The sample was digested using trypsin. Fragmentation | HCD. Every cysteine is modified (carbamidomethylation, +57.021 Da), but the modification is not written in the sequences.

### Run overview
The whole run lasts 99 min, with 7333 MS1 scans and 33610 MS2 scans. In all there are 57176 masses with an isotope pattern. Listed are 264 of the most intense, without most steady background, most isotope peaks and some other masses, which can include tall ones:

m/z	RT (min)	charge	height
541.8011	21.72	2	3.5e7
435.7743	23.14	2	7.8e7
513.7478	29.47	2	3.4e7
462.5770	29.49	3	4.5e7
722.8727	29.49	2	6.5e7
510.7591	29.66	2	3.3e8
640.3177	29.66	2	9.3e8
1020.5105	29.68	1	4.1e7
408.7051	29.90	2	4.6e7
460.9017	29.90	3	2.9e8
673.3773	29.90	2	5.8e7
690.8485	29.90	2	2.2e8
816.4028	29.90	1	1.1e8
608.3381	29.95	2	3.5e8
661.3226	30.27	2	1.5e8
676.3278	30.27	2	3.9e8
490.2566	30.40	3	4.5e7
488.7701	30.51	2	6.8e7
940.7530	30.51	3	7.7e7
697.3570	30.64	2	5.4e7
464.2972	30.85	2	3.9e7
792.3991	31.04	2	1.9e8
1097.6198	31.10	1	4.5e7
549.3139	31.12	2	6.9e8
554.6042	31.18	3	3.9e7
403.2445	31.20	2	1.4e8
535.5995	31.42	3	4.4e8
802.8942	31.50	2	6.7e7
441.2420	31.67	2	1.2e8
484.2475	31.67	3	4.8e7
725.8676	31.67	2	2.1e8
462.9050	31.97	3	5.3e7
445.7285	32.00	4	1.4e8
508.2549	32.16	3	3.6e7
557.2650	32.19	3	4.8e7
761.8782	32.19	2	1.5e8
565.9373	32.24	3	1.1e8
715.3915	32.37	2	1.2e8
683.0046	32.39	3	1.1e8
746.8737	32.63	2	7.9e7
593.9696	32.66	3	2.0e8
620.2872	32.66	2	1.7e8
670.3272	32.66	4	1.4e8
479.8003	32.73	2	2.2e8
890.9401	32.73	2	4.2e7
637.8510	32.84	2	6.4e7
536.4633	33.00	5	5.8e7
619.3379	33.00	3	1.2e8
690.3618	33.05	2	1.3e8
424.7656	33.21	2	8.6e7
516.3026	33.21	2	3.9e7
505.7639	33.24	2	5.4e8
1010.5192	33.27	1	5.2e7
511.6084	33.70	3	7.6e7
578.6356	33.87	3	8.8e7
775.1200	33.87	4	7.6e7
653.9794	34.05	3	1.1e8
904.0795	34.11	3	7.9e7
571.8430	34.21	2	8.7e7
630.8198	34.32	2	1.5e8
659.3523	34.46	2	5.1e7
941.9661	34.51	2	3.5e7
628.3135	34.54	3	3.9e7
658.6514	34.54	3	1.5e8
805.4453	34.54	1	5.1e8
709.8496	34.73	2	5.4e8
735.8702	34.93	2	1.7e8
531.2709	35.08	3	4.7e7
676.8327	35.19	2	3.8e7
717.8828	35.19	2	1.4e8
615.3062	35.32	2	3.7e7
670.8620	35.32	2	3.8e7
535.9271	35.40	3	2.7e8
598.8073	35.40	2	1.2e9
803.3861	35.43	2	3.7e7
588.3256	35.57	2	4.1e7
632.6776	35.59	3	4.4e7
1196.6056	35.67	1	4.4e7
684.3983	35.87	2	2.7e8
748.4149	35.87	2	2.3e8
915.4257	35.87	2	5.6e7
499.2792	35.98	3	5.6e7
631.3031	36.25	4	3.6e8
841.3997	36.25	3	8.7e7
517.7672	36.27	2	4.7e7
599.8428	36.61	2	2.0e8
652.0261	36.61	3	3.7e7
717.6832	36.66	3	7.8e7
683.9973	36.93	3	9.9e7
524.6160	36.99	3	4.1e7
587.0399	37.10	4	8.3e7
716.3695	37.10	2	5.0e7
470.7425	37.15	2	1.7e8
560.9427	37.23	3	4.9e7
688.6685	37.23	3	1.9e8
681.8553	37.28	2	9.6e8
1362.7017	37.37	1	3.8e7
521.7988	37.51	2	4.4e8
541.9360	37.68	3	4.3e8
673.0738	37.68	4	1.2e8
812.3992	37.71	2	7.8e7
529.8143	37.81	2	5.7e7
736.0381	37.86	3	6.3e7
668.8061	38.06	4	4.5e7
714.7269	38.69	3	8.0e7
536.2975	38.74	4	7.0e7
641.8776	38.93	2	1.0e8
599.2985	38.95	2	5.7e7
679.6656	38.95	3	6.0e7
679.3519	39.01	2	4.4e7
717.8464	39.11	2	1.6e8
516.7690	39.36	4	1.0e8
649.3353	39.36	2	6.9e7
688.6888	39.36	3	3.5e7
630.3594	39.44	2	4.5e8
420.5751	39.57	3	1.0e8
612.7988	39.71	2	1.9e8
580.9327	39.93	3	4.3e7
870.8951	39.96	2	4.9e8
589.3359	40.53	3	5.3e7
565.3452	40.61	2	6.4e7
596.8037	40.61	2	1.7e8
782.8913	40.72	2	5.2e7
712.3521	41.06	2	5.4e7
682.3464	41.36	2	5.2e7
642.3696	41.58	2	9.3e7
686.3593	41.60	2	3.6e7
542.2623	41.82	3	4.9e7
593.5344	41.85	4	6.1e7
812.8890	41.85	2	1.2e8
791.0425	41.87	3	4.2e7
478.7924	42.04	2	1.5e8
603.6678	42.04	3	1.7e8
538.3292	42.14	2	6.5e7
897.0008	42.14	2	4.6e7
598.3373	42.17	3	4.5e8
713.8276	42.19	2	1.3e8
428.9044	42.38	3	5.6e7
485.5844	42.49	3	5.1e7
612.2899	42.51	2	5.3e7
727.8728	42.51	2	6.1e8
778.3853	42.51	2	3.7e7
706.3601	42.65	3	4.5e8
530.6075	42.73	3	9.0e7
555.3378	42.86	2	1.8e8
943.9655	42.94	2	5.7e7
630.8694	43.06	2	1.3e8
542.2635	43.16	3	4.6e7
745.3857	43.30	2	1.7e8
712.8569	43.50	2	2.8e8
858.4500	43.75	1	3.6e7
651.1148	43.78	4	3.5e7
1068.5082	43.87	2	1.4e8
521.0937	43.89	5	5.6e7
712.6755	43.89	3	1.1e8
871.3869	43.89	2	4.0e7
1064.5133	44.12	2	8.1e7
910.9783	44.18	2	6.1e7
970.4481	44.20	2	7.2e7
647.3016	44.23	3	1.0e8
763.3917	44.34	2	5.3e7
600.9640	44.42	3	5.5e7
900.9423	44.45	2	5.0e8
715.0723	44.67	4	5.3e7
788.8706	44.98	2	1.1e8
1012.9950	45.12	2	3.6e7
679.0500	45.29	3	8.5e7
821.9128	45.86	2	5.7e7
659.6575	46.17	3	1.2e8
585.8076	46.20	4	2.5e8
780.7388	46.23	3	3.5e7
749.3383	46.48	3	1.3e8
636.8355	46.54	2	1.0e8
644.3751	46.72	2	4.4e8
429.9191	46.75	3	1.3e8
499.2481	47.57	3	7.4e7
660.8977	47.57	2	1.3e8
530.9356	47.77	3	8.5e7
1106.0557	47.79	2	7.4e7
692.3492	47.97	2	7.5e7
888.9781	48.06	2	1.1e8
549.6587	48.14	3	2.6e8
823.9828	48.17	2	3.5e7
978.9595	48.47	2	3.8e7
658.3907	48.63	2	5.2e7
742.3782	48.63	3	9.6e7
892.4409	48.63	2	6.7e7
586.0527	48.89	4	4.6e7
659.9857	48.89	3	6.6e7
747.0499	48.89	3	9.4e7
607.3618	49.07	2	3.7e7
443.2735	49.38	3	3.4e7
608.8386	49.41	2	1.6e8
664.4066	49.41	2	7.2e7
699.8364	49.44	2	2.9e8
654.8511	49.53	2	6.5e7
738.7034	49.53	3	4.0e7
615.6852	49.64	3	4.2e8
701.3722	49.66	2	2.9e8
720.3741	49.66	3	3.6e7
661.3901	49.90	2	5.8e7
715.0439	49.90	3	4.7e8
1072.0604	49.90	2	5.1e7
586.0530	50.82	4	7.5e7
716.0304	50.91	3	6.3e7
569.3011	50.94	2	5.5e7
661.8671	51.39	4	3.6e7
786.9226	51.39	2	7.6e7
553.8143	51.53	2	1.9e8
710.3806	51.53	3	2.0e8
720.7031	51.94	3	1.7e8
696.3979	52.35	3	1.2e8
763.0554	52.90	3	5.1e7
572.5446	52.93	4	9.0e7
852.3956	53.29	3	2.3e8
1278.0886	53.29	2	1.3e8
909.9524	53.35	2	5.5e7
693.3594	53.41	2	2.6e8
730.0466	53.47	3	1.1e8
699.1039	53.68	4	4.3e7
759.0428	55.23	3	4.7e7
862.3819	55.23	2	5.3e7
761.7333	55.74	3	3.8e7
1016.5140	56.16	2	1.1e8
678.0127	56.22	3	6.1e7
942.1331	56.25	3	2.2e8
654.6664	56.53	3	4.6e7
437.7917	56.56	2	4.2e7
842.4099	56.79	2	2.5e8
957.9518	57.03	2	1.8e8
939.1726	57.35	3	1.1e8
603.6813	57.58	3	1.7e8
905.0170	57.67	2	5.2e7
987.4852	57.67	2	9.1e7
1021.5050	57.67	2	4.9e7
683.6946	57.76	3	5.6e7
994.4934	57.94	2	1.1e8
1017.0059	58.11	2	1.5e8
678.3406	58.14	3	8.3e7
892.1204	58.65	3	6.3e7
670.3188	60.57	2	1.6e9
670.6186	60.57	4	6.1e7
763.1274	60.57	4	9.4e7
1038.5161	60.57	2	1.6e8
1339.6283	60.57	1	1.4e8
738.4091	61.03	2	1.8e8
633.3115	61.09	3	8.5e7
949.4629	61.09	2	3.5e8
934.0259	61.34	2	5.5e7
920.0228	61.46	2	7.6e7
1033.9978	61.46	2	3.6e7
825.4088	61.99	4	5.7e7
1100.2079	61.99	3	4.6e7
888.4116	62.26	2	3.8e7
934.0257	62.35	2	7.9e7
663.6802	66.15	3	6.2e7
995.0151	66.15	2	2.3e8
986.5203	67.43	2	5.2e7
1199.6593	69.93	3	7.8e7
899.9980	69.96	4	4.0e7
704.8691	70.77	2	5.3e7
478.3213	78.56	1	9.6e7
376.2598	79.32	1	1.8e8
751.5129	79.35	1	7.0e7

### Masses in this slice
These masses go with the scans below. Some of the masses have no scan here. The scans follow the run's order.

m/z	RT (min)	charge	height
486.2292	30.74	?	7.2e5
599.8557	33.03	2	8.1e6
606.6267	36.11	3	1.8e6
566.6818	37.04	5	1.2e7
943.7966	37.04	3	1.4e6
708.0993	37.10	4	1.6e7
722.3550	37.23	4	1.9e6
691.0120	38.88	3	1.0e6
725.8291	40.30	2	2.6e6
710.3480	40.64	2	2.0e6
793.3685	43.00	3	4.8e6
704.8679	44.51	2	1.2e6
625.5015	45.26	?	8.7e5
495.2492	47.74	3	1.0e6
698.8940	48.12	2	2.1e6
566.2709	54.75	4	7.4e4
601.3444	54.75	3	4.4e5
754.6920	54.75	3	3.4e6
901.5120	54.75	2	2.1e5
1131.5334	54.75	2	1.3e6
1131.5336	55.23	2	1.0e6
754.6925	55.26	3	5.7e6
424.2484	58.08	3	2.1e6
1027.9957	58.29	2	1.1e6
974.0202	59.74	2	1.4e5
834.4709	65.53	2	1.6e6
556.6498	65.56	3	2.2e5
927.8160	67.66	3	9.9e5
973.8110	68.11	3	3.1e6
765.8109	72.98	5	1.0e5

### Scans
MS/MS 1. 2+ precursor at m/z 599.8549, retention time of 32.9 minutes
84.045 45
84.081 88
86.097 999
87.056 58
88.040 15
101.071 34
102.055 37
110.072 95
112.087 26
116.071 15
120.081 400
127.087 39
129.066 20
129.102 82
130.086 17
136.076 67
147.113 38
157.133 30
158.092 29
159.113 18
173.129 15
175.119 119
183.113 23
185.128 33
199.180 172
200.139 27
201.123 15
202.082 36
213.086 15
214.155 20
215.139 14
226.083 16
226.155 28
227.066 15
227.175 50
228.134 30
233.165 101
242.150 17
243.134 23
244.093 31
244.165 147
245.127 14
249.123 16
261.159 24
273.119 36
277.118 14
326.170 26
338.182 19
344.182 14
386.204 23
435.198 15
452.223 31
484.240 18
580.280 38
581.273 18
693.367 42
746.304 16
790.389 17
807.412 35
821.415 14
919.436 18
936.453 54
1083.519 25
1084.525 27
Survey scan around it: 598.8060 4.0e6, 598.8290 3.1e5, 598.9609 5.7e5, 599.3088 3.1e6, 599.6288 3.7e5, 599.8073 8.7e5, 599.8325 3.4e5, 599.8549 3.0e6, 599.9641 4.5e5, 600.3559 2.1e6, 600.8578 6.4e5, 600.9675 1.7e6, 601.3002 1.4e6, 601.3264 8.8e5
Candidate: ILNSAIETIPK [probable, 90%]
Peak assignments: immonium E-H2O = 84.045; immonium K-NH3 = 84.081; immonium L/I = 86.097; immonium N = 87.056; immonium E = 102.055; y1-H2O = 129.102; y1-NH3 = 130.086; y1 = 147.113; a2 = 199.180; y2-H2O = 226.155; b2 = 227.175; y2 = 244.165; int(NSA) = 273.119; int(IET-H2O) = 326.170; int(IET) = 344.182; int(LNSA) = 386.204
Likely also present: IFENLQNYR/2 at m/z 598.81, with y1 = 175.119; b2 = 261.159; y2 = 338.182; y3 = 452.223; y4 = 580.280; y5 = 693.367; y6 = 807.412; y7 = 936.453; y8 = 1083.519

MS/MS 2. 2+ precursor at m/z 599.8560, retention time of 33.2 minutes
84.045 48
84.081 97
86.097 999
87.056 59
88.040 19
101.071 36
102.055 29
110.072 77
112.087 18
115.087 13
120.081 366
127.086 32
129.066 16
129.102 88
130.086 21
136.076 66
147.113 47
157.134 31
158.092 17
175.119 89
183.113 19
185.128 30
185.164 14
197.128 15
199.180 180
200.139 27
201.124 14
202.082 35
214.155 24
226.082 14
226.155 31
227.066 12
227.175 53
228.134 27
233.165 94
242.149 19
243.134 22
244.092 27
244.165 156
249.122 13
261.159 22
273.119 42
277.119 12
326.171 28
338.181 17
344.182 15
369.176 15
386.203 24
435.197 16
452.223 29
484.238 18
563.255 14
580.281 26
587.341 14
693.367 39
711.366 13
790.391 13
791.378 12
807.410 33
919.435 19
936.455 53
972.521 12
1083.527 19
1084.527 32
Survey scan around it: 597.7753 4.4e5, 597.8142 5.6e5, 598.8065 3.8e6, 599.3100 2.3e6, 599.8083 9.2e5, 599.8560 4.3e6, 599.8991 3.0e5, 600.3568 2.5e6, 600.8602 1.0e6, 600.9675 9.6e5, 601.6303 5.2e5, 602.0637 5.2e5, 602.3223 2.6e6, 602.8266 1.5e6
Same precursor as scan 1 and at about the same time. Recurring here: scan 1's b2, y1 and y2.
Candidate: ILNSAIETIPK [probable, 90%]
Peak assignments: immonium E-H2O = 84.045; immonium K-NH3 = 84.081; immonium L/I = 86.097; immonium N = 87.056; immonium E = 102.055; y1-H2O = 129.102; y1-NH3 = 130.086; y1 = 147.113; int(AI-CO) = 157.134; int(AI) = 185.128; a2 = 199.180; int(LN-CO) = 200.139; int(NS) = 202.082; y2-H2O = 226.155; b2 = 227.175; int(LN) = 228.134; int(IE) = 243.134; y2 = 244.165; int(NSA) = 273.119; int(IET-H2O) = 326.171; int(IET) = 344.182; int(LNSA) = 386.203; y5 = 587.341
Likely also present: IFENLQNYR/2 at m/z 598.81, with y1 = 175.119; b2 = 261.159; y2 = 338.181; y3 = 452.223; y4 = 580.281; y5 = 693.367; y6 = 807.410; y7 = 936.455; y8 = 1083.527

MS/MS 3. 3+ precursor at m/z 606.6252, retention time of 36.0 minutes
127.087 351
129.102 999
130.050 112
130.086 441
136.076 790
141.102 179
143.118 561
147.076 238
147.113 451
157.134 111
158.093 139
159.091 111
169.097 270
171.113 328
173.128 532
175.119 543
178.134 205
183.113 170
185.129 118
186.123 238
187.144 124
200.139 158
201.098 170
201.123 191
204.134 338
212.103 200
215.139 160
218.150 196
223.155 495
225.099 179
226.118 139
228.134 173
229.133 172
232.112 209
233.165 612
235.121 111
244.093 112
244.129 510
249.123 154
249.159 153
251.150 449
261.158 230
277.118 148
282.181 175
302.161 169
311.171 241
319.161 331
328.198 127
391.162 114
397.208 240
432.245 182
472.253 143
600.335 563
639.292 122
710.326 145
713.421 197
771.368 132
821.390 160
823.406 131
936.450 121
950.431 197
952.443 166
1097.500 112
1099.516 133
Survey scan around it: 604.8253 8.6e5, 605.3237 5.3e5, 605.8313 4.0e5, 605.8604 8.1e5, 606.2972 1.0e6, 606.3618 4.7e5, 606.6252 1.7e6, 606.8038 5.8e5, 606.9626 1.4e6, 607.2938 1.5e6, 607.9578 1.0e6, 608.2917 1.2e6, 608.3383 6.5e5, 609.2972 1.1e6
Candidate: HLCVEAISHYGDFAAK [probable, 90%]
Peak assignments: y1-H2O = 129.102; y1-NH3 = 130.086; immonium Y = 136.076; y1 = 147.113; y2-H2O = 200.139; y2-NH3 = 201.123; y2 = 218.150; a2 = 223.155; b2 = 251.150; int(GDFA) = 391.162; b5 = 639.292; b6 = 710.326; y7 = 771.368; b7 = 823.406

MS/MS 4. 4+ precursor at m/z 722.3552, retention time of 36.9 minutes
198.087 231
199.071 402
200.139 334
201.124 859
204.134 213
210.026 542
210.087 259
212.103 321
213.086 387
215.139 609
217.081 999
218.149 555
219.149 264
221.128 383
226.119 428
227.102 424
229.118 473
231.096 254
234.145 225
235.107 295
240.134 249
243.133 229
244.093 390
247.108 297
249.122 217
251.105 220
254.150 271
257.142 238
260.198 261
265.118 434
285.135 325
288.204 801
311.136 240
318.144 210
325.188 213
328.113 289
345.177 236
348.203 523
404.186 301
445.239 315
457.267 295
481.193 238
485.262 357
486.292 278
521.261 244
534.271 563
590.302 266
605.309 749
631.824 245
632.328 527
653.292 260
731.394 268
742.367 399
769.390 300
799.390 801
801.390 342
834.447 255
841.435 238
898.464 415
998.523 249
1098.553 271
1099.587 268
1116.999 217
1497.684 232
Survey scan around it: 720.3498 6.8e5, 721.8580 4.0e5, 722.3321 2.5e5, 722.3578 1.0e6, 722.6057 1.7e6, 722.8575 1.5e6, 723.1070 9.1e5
Candidate: no peptide assigned

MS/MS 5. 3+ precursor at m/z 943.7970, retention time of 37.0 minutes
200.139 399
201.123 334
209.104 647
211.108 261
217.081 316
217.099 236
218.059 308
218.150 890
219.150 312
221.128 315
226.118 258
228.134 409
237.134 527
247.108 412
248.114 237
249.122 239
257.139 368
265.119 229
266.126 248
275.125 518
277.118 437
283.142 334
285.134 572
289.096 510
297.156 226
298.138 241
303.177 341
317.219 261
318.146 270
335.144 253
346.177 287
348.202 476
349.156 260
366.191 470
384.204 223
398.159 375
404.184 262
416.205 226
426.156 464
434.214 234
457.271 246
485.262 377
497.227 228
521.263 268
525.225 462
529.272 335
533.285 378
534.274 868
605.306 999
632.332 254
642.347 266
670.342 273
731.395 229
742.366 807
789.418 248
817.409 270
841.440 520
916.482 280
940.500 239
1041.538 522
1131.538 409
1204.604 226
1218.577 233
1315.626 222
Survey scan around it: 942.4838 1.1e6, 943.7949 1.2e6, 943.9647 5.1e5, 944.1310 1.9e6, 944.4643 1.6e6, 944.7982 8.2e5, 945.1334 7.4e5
Candidate: GQPIHHFVGTSTFSEYTVVHAGCVAK [confident, 99%]
Peak assignments: y2-H2O = 200.139; y2-NH3 = 201.123; y2 = 218.150; int(HAG) = 266.126; b3 = 283.142; int(AGC) = 289.096; y3 = 317.219; int(PIH) = 348.202; int(HFV) = 384.204; int(HAGC) = 426.156; int(PIHH) = 485.262; int(HHFV) = 521.263; b10-NH3²⁺ = 529.272; b5 = 533.285; y5 = 534.274; y6 = 605.306; int(PIHHF) = 632.332; a6 = 642.347; b6 = 670.342; int(PIHHFV) = 731.395; y7 = 742.366; a7 = 789.418; b7 = 817.409; y8 = 841.440; b8 = 916.482; y9 = 940.500; y10 = 1041.538; y11 = 1204.604; y12-H2O = 1315.626

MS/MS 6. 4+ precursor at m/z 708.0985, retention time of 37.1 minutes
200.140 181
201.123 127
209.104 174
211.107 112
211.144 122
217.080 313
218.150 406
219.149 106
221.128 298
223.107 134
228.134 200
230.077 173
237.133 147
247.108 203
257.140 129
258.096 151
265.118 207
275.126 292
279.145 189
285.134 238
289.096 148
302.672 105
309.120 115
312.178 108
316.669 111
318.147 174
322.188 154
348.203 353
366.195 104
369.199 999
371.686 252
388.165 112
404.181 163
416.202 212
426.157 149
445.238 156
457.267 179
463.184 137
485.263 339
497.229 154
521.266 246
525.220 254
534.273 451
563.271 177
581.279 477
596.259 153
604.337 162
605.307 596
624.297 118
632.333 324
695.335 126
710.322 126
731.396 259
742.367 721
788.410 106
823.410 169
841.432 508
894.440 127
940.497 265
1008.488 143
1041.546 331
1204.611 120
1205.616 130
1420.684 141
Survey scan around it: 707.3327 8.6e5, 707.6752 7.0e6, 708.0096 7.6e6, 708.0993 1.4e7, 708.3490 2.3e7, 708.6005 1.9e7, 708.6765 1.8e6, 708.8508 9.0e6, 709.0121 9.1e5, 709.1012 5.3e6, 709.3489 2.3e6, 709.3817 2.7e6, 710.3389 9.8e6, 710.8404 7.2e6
The same neutral mass as scan 5, in a different charge state and at about the same time. Recurring here: that scan's y2, y5, y6, y7, y8, y9, y10 and y11.
Candidate: GQPIHHFVGTSTFSEYTVVHAGCVAK [probable, 90%]
Peak assignments: y2-H2O = 200.140; y2-NH3 = 201.123; y2 = 218.150; int(AGC) = 289.096; int(PIH) = 348.203; y7²⁺ = 371.686; int(AGCV) = 388.165; int(HAGC) = 426.157; int(PIHH) = 485.263; y5 = 534.273; y6 = 605.307; int(PIHHF) = 632.333; int(PIHHFV) = 731.396; y7 = 742.367; y8 = 841.432; y9 = 940.497; y10 = 1041.546; y11 = 1204.611; y11 13C = 1205.616; y13 = 1420.684

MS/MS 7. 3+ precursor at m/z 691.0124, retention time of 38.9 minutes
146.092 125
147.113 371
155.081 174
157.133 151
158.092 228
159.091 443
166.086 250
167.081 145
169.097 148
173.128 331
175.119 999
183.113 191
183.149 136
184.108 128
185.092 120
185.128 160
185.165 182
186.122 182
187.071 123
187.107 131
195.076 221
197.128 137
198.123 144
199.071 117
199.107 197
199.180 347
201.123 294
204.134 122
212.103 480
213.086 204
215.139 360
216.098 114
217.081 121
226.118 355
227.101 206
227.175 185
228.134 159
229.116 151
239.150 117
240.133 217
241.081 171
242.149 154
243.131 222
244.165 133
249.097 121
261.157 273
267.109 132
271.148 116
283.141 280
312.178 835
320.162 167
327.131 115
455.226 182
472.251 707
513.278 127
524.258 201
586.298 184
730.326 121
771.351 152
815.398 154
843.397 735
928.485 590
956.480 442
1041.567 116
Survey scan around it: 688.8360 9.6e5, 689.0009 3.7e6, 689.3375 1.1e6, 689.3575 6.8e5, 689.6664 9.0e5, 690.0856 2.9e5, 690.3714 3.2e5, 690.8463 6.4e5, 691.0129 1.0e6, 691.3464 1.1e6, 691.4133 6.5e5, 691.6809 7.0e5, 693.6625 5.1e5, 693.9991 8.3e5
Candidate: NRIESEGGLIETWNPNNK [probable, 90%]
Peak assignments: y1 = 147.113; immonium W = 159.091; b3-NH3²⁺ = 184.108; int(GGL) = 228.134; y2 = 261.157; b2 = 271.148; y4-NH3 = 455.226; y4 = 472.251; b4 = 513.278; y5 = 586.298; a8 = 815.398; b8 = 843.397; a9 = 928.485; b9 = 956.480

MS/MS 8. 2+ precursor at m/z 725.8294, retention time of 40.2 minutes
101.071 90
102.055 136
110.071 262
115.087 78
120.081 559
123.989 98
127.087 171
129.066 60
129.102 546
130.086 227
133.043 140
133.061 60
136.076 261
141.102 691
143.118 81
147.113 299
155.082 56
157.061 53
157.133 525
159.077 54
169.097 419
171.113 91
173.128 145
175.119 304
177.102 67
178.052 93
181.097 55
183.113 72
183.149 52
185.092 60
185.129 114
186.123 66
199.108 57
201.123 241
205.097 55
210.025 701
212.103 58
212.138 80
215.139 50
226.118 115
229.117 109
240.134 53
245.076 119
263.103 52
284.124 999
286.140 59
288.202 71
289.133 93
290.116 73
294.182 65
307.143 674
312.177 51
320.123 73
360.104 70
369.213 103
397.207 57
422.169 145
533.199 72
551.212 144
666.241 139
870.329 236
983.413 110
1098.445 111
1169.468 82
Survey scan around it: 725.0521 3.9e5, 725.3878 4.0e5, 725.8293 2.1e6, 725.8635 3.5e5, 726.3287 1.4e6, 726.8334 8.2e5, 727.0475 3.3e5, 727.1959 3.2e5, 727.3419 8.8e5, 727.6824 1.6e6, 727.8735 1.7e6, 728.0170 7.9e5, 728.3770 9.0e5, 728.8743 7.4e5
Candidate: AIPADLGFDEDCK [confident, 99%]
Peak assignments: immonium E = 102.055; immonium F = 120.081; y1-H2O = 129.102; y1-NH3 = 130.086; immonium C(cam) = 133.043; y1 = 147.113; a2 = 157.133; b2 = 185.129; int(PAD) = 284.124; int(DLG) = 286.140; y2-H2O = 289.133; y2-NH3 = 290.116; y2 = 307.143; int(GFD) = 320.123; int(DED) = 360.104; int(IPAD) = 397.207; y3 = 422.169; y4-H2O = 533.199; y4 = 551.212; y5 = 666.241; y7 = 870.329; y8 = 983.413; y9 = 1098.445; y10 = 1169.468

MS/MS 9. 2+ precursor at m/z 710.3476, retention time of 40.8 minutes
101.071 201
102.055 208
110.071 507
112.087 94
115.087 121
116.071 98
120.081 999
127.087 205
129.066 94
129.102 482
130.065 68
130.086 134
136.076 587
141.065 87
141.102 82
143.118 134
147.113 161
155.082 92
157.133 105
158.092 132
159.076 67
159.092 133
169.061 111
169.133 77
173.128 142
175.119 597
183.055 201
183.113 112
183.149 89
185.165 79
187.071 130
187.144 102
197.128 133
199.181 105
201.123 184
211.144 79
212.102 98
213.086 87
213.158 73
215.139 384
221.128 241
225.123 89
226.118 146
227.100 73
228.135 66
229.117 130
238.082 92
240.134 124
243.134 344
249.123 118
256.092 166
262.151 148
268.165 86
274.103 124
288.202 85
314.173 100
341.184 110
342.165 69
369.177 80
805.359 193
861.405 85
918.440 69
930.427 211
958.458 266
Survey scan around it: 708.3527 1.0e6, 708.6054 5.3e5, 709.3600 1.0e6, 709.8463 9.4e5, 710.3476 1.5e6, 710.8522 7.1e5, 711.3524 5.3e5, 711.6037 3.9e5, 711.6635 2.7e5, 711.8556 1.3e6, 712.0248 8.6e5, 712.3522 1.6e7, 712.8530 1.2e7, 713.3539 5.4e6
Candidate: TFAGIPCGAPLCR [possible, 55%]; else ELAFPGSAQEVDR as its M+1 isotope [unlikely, 10%]; else anything else [unlikely, 35%]
The fragments do not clearly separate these candidates.
Peak assignments (top candidate): immonium R-NH3 = 112.087; immonium F = 120.081; y1-NH3 = 158.092; y1 = 175.119; a2 = 221.128; int(GAP) = 226.118; b2 = 249.123; int(GIP) = 268.165; y8 = 930.427

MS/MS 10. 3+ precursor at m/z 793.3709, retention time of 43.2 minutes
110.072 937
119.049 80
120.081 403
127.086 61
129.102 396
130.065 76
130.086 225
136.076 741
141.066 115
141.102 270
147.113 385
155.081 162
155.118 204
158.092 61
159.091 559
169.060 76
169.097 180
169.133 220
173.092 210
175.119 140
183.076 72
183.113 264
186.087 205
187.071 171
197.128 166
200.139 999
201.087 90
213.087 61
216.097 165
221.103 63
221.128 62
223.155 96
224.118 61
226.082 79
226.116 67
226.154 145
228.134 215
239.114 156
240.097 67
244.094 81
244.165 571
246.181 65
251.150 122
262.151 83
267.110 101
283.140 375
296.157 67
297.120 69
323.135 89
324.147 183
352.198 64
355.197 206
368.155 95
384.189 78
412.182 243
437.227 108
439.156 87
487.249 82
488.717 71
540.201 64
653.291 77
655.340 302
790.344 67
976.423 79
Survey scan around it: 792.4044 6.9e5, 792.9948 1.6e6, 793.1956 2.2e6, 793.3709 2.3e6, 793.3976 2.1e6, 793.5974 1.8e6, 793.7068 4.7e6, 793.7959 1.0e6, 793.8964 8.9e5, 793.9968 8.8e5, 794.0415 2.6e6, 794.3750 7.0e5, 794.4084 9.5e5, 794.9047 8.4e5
Candidate: NIWHLTHEGDYLEDPANEPK [probable, 90%]
Peak assignments: immonium H = 110.072; y1-H2O = 129.102; y1-NH3 = 130.086; immonium Y = 136.076; int(PA-CO) = 141.102; y1 = 147.113; int(AN-CO) = 158.092; immonium W = 159.091; int(EG-H2O) = 169.060; int(PA) = 169.097; int(AN) = 186.087; int(EG) = 187.071; a2 = 200.139; int(DP) = 213.087; int(NE-CO) = 216.097; int(TH-H2O) = 221.103; int(HL-CO) = 223.155; int(NE-H2O) = 226.082; y2-H2O = 226.154; b2 = 228.134; int(TH) = 239.114; int(NE) = 244.094; y2 = 244.165; int(HL) = 251.150; int(HE) = 267.110; int(PAN) = 283.140; int(WH) = 324.147; int(HLT) = 352.198; y3-H2O = 355.197; int(THE) = 368.155; int(PANE) = 412.182; int(IWH) = 437.227; int(HEGD) = 439.156; y4 = 487.249; y6 = 655.340

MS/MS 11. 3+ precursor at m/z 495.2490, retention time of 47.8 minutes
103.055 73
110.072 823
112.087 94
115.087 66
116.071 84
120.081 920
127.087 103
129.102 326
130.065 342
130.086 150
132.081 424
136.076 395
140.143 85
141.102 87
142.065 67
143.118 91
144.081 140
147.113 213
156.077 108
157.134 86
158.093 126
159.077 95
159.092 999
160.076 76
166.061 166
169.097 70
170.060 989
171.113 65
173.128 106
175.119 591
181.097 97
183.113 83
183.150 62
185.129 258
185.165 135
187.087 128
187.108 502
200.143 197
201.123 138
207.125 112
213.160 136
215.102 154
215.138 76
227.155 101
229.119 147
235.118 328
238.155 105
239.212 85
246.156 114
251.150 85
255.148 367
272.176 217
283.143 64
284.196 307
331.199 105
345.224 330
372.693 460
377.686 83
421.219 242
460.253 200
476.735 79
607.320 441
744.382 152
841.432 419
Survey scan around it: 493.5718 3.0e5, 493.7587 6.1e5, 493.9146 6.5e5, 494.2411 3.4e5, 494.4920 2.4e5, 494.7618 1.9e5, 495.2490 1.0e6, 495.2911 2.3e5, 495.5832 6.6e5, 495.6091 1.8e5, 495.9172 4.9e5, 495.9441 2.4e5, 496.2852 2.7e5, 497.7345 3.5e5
Candidate: WLDVEPHFDVAR [confident, 99%]
Peak assignments: immonium H = 110.072; immonium R-NH3 = 112.087; immonium F = 120.081; int(VA-CO) = 143.118; y1-NH3 = 158.093; immonium W = 159.092; int(VA) = 171.113; y1 = 175.119; int(DV-CO) = 187.108; int(LD-CO) = 201.123; int(PH-CO) = 207.125; int(DV) = 215.102; int(LD) = 229.119; int(PH) = 235.118; y2 = 246.156; a2 = 272.176; y3 = 345.224; y6²⁺ = 372.693; y7²⁺ = 421.219; y4 = 460.253; y8-H2O²⁺ = 476.735; y5 = 607.320; y6 = 744.382; y7 = 841.432

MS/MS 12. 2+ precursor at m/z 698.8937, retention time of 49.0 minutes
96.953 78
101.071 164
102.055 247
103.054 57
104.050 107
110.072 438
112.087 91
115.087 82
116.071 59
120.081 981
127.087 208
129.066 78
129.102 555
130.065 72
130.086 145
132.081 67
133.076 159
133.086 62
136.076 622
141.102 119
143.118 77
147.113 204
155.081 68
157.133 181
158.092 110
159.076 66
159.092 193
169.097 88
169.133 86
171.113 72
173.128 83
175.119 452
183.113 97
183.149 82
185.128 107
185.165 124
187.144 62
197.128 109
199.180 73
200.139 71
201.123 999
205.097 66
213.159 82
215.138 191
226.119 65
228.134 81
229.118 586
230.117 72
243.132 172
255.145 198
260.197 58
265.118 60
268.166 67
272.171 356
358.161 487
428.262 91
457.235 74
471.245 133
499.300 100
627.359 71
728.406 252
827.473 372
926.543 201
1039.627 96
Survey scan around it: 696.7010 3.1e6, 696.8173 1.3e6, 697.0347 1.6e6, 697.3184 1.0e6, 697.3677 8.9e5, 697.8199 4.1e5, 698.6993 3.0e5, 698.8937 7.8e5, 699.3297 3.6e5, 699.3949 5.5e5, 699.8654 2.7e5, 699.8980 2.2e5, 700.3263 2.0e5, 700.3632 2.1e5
Candidate: DIELVVTQAGVPR [confident, 99%]
Peak assignments: immonium Q = 101.071; immonium E = 102.055; immonium R-NH3 = 112.087; y1-NH3 = 158.092; y1 = 175.119; a2 = 201.123; int(AGV) = 228.134; b2 = 229.118; y2-NH3 = 255.145; y2 = 272.171; b3 = 358.161; y4 = 428.262; b4 = 471.245; y5 = 499.300; y6 = 627.359; y7 = 728.406; y8 = 827.473; y9 = 926.543; y10 = 1039.627

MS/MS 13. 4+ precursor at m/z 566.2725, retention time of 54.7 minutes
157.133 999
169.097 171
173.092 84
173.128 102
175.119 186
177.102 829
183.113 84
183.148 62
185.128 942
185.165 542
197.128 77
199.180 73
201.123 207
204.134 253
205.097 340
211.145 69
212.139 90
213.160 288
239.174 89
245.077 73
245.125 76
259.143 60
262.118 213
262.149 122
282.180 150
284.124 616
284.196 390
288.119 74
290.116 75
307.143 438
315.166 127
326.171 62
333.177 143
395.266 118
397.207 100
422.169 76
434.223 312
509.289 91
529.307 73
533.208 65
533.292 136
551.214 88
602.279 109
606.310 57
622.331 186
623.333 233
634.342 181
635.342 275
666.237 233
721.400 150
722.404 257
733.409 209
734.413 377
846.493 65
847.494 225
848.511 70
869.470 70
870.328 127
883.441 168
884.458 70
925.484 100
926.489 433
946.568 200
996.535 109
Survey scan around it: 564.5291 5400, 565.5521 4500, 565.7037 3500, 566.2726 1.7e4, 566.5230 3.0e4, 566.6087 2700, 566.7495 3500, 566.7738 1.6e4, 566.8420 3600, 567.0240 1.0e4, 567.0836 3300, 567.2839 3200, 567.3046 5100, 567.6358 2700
Compared with scan 8, this peptide measures about 811.42 Da heavier. Shared peaks include that scan's y2, y3, y4, y5 and y7. Moved by the same mass: that scan's b2 to 996.535 (b10 here).
Candidate: TADAKDPLAIPADLGFDEDCK [probable, 90%]
Peak assignments: b2 = 173.092; b3 = 288.119; y2-NH3 = 290.116; y2 = 307.143; y3 = 422.169; y4 = 551.214; b6 = 602.279; y5 = 666.237; y7 = 870.328; b10 = 996.535
Likely also present: AIVIVTVTEGK/2 at m/z 565.34, with b2 = 185.128; y2 = 204.134; b3 = 284.196; y3 = 333.177; y4 = 434.223; y5 = 533.292; y6 = 634.342; y7 = 733.409; y8 = 846.493

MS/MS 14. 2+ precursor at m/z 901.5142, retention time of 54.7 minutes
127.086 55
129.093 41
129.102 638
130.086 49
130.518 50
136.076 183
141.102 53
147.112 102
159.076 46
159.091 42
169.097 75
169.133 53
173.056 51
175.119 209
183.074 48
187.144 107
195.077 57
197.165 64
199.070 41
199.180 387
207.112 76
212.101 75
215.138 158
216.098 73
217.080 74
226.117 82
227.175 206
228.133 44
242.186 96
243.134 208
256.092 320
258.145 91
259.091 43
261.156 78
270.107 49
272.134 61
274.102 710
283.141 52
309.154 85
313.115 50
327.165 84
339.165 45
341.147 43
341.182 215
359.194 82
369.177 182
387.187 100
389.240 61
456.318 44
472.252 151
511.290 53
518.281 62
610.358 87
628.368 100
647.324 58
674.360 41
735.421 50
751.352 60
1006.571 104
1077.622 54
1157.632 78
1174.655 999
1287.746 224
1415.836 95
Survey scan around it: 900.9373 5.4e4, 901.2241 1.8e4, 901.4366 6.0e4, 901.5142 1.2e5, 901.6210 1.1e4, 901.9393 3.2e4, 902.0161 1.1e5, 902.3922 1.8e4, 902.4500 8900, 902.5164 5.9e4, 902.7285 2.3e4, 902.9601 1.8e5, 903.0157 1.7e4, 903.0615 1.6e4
Candidate: GDTIKLPAGTIAYLVNR [confident, 99%]
Peak assignments: immonium Y = 136.076; int(PA-CO) = 141.102; int(GT) = 159.076; int(PA) = 169.097; b2 = 173.056; y1 = 175.119; int(TI-CO) = 187.144; int(DT-H2O) = 199.070; int(TI) = 215.138; int(DT) = 217.080; int(PAG) = 226.117; int(IK) = 242.186; b3-H2O = 256.092; y2-NH3 = 272.134; b3 = 274.102; int(PAGT) = 327.165; a4 = 359.194; b4-H2O = 369.177; b4 = 387.187; int(TIKL) = 456.318; int(PAGTIA) = 511.290; b6-H2O = 610.358; b6 = 628.368; y6 = 735.421; y9 = 1006.571; y10 = 1077.622; y11-NH3 = 1157.632; y11 = 1174.655; y12 = 1287.746; y13 = 1415.836

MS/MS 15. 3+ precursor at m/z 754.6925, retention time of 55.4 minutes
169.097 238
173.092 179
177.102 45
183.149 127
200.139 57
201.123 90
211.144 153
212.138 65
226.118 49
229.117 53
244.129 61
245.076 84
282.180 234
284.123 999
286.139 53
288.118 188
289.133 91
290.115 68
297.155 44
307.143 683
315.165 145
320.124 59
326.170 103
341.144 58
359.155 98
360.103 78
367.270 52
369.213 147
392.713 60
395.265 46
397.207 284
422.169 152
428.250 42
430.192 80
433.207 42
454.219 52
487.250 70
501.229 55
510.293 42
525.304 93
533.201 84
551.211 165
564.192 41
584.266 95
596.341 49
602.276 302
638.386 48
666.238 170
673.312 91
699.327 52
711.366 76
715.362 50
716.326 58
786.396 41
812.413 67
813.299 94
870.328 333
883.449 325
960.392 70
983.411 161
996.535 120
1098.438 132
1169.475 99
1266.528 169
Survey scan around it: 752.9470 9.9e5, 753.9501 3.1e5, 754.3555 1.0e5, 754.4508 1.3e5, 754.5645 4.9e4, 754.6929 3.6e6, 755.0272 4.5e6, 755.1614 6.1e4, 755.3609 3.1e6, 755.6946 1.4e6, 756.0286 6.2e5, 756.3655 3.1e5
Same neutral mass as scan 13, at another charge. The peaks in common include that scan's b3, b6, b10, y2, y3, y4, y5 and y7.
Candidate: TADAKDPLAIPADLGFDEDCK [confident, 99%]
Peak assignments: int(PA) = 169.097; b2 = 173.092; int(PL-CO) = 183.149; int(AK) = 200.139; int(DL-CO) = 201.123; int(PL) = 211.144; int(DL) = 229.117; b5²⁺ = 244.129; int(DE) = 245.076; int(PLA) = 282.180; int(PAD) = 284.123; int(DLG) = 286.139; b3 = 288.118; y2-H2O = 289.133; y2-NH3 = 290.115; y2 = 307.143; int(DAK) = 315.165; int(GFD) = 320.124; int(DPL) = 326.170; b4-H2O = 341.144; b4 = 359.155; int(DED) = 360.103; int(PLAI) = 395.265; int(DPLA) = 397.207; y3 = 422.169; int(DAKD) = 430.192; int(DLGF) = 433.207; b5 = 487.250; y4-H2O = 533.201; y4 = 551.211; b6-H2O = 584.266; b6 = 602.276; y5 = 666.238; b7 = 699.327; b8 = 812.413; y6 = 813.299; y7 = 870.328; b9 = 883.449; y8 = 983.411; b10 = 996.535; y9 = 1098.438; y10 = 1169.475; y11 = 1266.528

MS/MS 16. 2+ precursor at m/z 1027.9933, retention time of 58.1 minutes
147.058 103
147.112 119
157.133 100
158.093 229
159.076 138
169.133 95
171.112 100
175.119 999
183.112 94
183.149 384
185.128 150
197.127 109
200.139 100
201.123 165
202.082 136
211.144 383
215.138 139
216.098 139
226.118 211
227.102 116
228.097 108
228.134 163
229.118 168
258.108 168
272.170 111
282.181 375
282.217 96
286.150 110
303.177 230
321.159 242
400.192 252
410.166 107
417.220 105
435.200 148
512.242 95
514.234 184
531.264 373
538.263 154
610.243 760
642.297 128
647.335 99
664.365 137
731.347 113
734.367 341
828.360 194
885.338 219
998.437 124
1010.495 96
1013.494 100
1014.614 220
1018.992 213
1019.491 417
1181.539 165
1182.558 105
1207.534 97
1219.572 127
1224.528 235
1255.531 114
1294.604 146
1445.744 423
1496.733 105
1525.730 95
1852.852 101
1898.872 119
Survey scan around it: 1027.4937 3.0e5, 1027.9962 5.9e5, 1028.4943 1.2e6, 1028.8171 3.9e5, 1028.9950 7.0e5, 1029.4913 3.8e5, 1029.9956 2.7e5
Candidate: ASSNLDLLGFGINAENNQR with a sodium ion in place of a proton (+21.982 Da); the site is not settled [possible, 40%]; else anything else [possible, 60%]
Peak assignments: y1-NH3 = 158.093; b2 = 159.076; int(LG) = 171.112; y1 = 175.119; int(NL-CO) = 200.139; int(SN) = 202.082; b3-H2O = 228.097; int(NL) = 228.134; y2-NH3 = 286.150; y2 = 303.177; y3-NH3 = 400.192; y3 = 417.220; y4-NH3 = 514.234; y4 = 531.264; b6 = 610.243; y5-H2O = 642.297; y6 = 731.347; y7-NH3 = 828.360; parent-H2O²⁺ = 1018.992; parent-NH3²⁺ = 1019.491; y11 = 1219.572; y13 = 1445.744

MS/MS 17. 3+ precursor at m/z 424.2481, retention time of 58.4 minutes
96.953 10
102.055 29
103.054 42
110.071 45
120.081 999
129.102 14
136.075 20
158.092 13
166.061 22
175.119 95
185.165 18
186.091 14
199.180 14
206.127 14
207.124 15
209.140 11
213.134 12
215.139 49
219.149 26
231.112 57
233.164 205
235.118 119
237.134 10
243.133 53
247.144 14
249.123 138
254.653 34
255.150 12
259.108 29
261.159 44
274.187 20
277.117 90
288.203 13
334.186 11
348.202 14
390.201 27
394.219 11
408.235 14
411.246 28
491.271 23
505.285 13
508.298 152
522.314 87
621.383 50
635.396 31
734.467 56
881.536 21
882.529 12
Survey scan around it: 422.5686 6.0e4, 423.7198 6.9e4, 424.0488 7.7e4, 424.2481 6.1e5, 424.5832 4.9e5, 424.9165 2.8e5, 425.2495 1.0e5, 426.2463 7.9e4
Candidate: FLEFILPHVR [confident, 99%]
Peak assignments: immonium E = 102.055; immonium H = 110.071; immonium F = 120.081; y1-NH3 = 158.092; y1 = 175.119; y3²⁺ = 206.127; int(PH-CO) = 207.124; int(HV-CO) = 209.140; int(LE-CO) = 215.139; a2 = 233.164; int(PH) = 235.118; int(HV) = 237.134; int(LE) = 243.133; int(EF-CO) = 249.123; y4²⁺ = 254.653; int(EF-H2O) = 259.108; b2 = 261.159; y2 = 274.187; int(EF) = 277.117; int(PHV) = 334.186; int(LPH) = 348.202; b3 = 390.201; y3-NH3 = 394.219; y3 = 411.246; y4-NH3 = 491.271; y4 = 508.298; y5 = 621.383; y6 = 734.467; y7 = 881.536

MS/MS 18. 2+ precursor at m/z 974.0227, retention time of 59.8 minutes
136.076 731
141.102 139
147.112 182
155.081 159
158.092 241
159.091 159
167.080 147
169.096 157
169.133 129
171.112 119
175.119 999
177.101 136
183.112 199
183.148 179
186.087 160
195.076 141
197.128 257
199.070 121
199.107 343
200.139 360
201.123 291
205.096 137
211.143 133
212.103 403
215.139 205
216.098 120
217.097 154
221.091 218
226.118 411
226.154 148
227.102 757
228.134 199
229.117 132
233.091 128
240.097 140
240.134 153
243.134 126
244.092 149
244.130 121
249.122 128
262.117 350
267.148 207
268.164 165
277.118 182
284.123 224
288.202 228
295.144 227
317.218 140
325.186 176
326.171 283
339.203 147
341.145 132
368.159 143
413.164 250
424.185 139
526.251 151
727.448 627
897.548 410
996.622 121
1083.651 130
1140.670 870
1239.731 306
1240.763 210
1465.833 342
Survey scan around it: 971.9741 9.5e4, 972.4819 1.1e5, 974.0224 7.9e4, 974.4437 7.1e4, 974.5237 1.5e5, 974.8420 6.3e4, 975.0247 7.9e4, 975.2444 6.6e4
Candidate: YGFNPEVGSVGIPVAATIR [confident, 99%]
Peak assignments: immonium Y = 136.076; y1-NH3 = 158.092; y1 = 175.119; b2 = 221.091; int(VGS-H2O) = 226.118; int(VGS) = 244.130; int(GIP) = 268.164; y2 = 288.202; int(PEV) = 326.171; int(PVAA) = 339.203; int(NPE) = 341.145; b3 = 368.159; y7 = 727.448; y9 = 897.548; y10 = 996.622; y11 = 1083.651; y12 = 1140.670; y13 = 1239.731; y15 = 1465.833

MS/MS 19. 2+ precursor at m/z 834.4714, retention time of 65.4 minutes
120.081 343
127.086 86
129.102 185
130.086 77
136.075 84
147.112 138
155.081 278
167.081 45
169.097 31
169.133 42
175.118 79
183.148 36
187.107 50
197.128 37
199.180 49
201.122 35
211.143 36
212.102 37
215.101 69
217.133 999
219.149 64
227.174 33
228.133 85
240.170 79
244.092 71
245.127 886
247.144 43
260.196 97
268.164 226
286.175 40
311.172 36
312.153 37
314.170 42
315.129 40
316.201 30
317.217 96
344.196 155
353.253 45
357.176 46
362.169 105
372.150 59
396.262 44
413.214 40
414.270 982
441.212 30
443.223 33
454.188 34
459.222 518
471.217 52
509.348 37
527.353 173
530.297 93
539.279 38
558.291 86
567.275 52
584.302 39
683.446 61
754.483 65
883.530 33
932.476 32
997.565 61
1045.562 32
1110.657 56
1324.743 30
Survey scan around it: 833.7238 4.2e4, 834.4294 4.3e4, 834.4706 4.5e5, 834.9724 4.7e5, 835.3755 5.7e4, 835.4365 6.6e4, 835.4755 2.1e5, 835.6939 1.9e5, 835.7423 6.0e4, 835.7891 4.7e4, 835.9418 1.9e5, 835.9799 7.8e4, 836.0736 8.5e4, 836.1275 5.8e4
Candidate: PFVDVLNEAGVLPGIK [confident, 99%]
Peak assignments: immonium F = 120.081; int(PG-CO) = 127.086; y1-H2O = 129.102; y1-NH3 = 130.086; y1 = 147.112; int(PG) = 155.081; int(LP-CO) = 183.148; int(VD-CO) = 187.107; int(LP) = 211.143; int(VD) = 215.101; a2 = 217.133; int(FV-CO) = 219.149; int(LN) = 228.133; int(NE) = 244.092; b2 = 245.127; int(FV) = 247.144; y2 = 260.196; int(LPG) = 268.164; int(VDV) = 314.170; int(NEA) = 315.129; a3 = 316.201; y3 = 317.217; b3 = 344.196; int(LNE) = 357.176; int(FVD) = 362.169; int(NEAG) = 372.150; y4-H2O = 396.262; y4 = 414.270; b4-H2O = 441.212; b4 = 459.222; y5 = 527.353; a5 = 530.297; b5 = 558.291; y7 = 683.446; y8 = 754.483; y9 = 883.530; y10 = 997.565; y11 = 1110.657; y13 = 1324.743

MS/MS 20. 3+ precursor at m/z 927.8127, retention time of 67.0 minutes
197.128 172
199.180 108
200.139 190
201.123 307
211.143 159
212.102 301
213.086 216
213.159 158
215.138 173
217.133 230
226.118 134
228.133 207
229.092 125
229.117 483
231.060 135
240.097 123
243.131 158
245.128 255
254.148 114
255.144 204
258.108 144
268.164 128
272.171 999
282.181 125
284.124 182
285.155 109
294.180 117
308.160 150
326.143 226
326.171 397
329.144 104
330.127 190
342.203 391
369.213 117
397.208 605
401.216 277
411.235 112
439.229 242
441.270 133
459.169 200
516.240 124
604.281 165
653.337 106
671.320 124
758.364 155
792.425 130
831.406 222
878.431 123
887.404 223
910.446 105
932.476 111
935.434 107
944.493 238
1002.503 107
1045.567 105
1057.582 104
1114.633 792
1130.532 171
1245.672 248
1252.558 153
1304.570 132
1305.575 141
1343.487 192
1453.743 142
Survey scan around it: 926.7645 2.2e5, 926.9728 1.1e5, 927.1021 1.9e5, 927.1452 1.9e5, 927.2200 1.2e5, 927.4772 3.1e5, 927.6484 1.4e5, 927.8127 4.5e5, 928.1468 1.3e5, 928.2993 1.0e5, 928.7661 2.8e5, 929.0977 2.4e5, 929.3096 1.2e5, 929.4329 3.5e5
Candidate: FPGITHPGIIGTAPSM(+15.99)ELLNIWNER as its M+2 isotope [unlikely, 35%]; else FPGLTHPGIIGTAPSM(+15.99)ELLNIWNER as its M+2 isotope [unlikely, 35%]; else FPGITHP(+15.99)GIIGTAPSMELLNIWNER as its M+2 isotope [unlikely, 10%]; else anything else [unlikely, 20%]
Peak assignments (top candidate): a2 = 217.133; b2 = 245.128; y4 = 604.281; b6 = 653.337; y6 = 831.406; y7 = 944.493; y8 = 1057.582; y12-CH4SO = 1453.743

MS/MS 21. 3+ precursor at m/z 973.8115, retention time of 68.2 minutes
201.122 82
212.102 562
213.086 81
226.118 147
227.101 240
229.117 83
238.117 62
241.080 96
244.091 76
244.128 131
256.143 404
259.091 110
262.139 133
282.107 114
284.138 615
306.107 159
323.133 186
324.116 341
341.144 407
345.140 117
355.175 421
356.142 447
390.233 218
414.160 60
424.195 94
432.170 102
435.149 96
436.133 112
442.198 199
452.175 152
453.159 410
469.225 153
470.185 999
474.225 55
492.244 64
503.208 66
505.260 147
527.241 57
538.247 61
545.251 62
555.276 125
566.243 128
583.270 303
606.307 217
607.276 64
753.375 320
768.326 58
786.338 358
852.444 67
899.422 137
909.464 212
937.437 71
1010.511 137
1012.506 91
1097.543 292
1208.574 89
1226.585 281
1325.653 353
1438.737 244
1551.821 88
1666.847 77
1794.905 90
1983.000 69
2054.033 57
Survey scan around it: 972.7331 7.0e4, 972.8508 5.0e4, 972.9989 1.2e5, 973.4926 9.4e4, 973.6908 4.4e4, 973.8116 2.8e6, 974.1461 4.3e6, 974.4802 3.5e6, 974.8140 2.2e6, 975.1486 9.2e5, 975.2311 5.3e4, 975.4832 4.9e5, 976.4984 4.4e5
Candidate: NPEEIPWASTGADIIVESTGVFTDKDK [confident, 99%]
Peak assignments: int(DI-CO) = 201.122; b2 = 212.102; int(PE) = 227.101; int(DI) = 229.117; int(EE-H2O) = 241.080; int(GAD) = 244.091; y2-H2O = 244.128; int(PW-CO) = 256.143; int(EE) = 259.091; y2 = 262.139; int(PW) = 284.138; b3-H2O = 323.133; b3-NH3 = 324.116; b3 = 341.144; int(TGAD) = 345.140; int(PWA) = 355.175; int(PEE) = 356.142; y3 = 390.233; b4-H2O = 452.175; b4-NH3 = 453.159; int(PEEI) = 469.225; b4 = 470.185; int(FTDK) = 492.244; y4 = 505.260; a5 = 555.276; b5-NH3 = 566.243; b5 = 583.270; y5 = 606.307; y6 = 753.375; y7 = 852.444; y8 = 909.464; b8 = 937.437; y9 = 1010.511; y10 = 1097.543; y11-H2O = 1208.574; y11 = 1226.585; y12 = 1325.653; y13 = 1438.737; y14 = 1551.821; y15 = 1666.847; y17 = 1794.905; y19 = 1983.000; y20 = 2054.033

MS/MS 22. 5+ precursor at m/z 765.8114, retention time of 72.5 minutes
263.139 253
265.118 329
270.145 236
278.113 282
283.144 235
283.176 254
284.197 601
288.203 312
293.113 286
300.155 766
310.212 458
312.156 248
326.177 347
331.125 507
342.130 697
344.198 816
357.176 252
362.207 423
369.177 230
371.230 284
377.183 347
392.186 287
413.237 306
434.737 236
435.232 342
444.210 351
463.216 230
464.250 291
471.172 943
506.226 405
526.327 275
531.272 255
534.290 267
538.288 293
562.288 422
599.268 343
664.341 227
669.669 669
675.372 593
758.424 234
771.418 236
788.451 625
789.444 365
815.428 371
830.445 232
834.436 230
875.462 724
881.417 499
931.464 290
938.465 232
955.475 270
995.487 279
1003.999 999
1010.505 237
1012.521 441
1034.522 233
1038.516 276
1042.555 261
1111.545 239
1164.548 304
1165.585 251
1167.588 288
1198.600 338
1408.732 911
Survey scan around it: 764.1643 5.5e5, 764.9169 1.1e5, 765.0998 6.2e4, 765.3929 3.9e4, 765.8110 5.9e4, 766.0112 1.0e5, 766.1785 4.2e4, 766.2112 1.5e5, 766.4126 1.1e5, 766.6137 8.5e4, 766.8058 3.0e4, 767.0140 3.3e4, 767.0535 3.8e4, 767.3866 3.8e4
Candidate: LIGLEYVISENLFLTLPDEEKPLWHSHLYEVK [probable, 90%]
Peak assignments: b3 = 284.197; int(GLE) = 300.155; int(SEN) = 331.125; int(PDE) = 342.130; int(FLT-H2O) = 344.198; int(ENL) = 357.176; int(FLT) = 362.207; int(IGLE) = 413.237; int(ISEN) = 444.210; int(GLEY) = 463.216; int(PDEE) = 471.172; b5 = 526.327; y4 = 538.288; int(PDEEK) = 599.268; y16³⁺ = 669.669; b7 = 788.451; y7 = 875.462; y15²⁺ = 955.475; y8-NH3 = 995.487; y16²⁺ = 1003.999; y8 = 1012.521; y9 = 1198.600; y11 = 1408.732

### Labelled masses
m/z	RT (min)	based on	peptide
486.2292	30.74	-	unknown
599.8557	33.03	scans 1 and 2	ILNSAIETIPK
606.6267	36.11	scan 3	HLCVEAISHYGDFAAK
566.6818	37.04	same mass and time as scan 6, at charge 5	GQPIHHFVGTSTFSEYTVVHAGCVAK
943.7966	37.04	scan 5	GQPIHHFVGTSTFSEYTVVHAGCVAK
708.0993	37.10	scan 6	GQPIHHFVGTSTFSEYTVVHAGCVAK
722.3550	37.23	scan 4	unknown
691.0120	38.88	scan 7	NRIESEGGLIETWNPNNK
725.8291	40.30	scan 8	AIPADLGFDEDCK
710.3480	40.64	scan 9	TFAGIPCGAPLCR (uncertain)
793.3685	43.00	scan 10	NIWHLTHEGDYLEDPANEPK
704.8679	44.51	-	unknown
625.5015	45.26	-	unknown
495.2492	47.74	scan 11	WLDVEPHFDVAR
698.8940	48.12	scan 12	DIELVVTQAGVPR
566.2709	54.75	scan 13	TADAKDPLAIPADLGFDEDCK
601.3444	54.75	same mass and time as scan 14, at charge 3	GDTIKLPAGTIAYLVNR
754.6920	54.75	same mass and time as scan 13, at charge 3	TADAKDPLAIPADLGFDEDCK
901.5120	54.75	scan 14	GDTIKLPAGTIAYLVNR
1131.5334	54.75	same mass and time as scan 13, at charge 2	TADAKDPLAIPADLGFDEDCK
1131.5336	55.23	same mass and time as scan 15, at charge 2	TADAKDPLAIPADLGFDEDCK
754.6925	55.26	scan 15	TADAKDPLAIPADLGFDEDCK
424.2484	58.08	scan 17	FLEFILPHVR
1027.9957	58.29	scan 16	ASSNLDLLGFGINAENNQR plus a sodium ion in place of a proton (+21.982 Da), site not determined (only a guess)
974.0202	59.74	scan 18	YGFNPEVGSVGIPVAATIR
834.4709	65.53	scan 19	PFVDVLNEAGVLPGIK
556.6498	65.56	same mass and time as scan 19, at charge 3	PFVDVLNEAGVLPGIK
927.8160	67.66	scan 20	FPGITHPGIIGTAPSM(+15.99)ELLNIWNER as its M+2 isotope (site uncertain)
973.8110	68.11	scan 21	NPEEIPWASTGADIIVESTGVFTDKDK
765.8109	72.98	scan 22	LIGLEYVISENLFLTLPDEEKPLWHSHLYEVK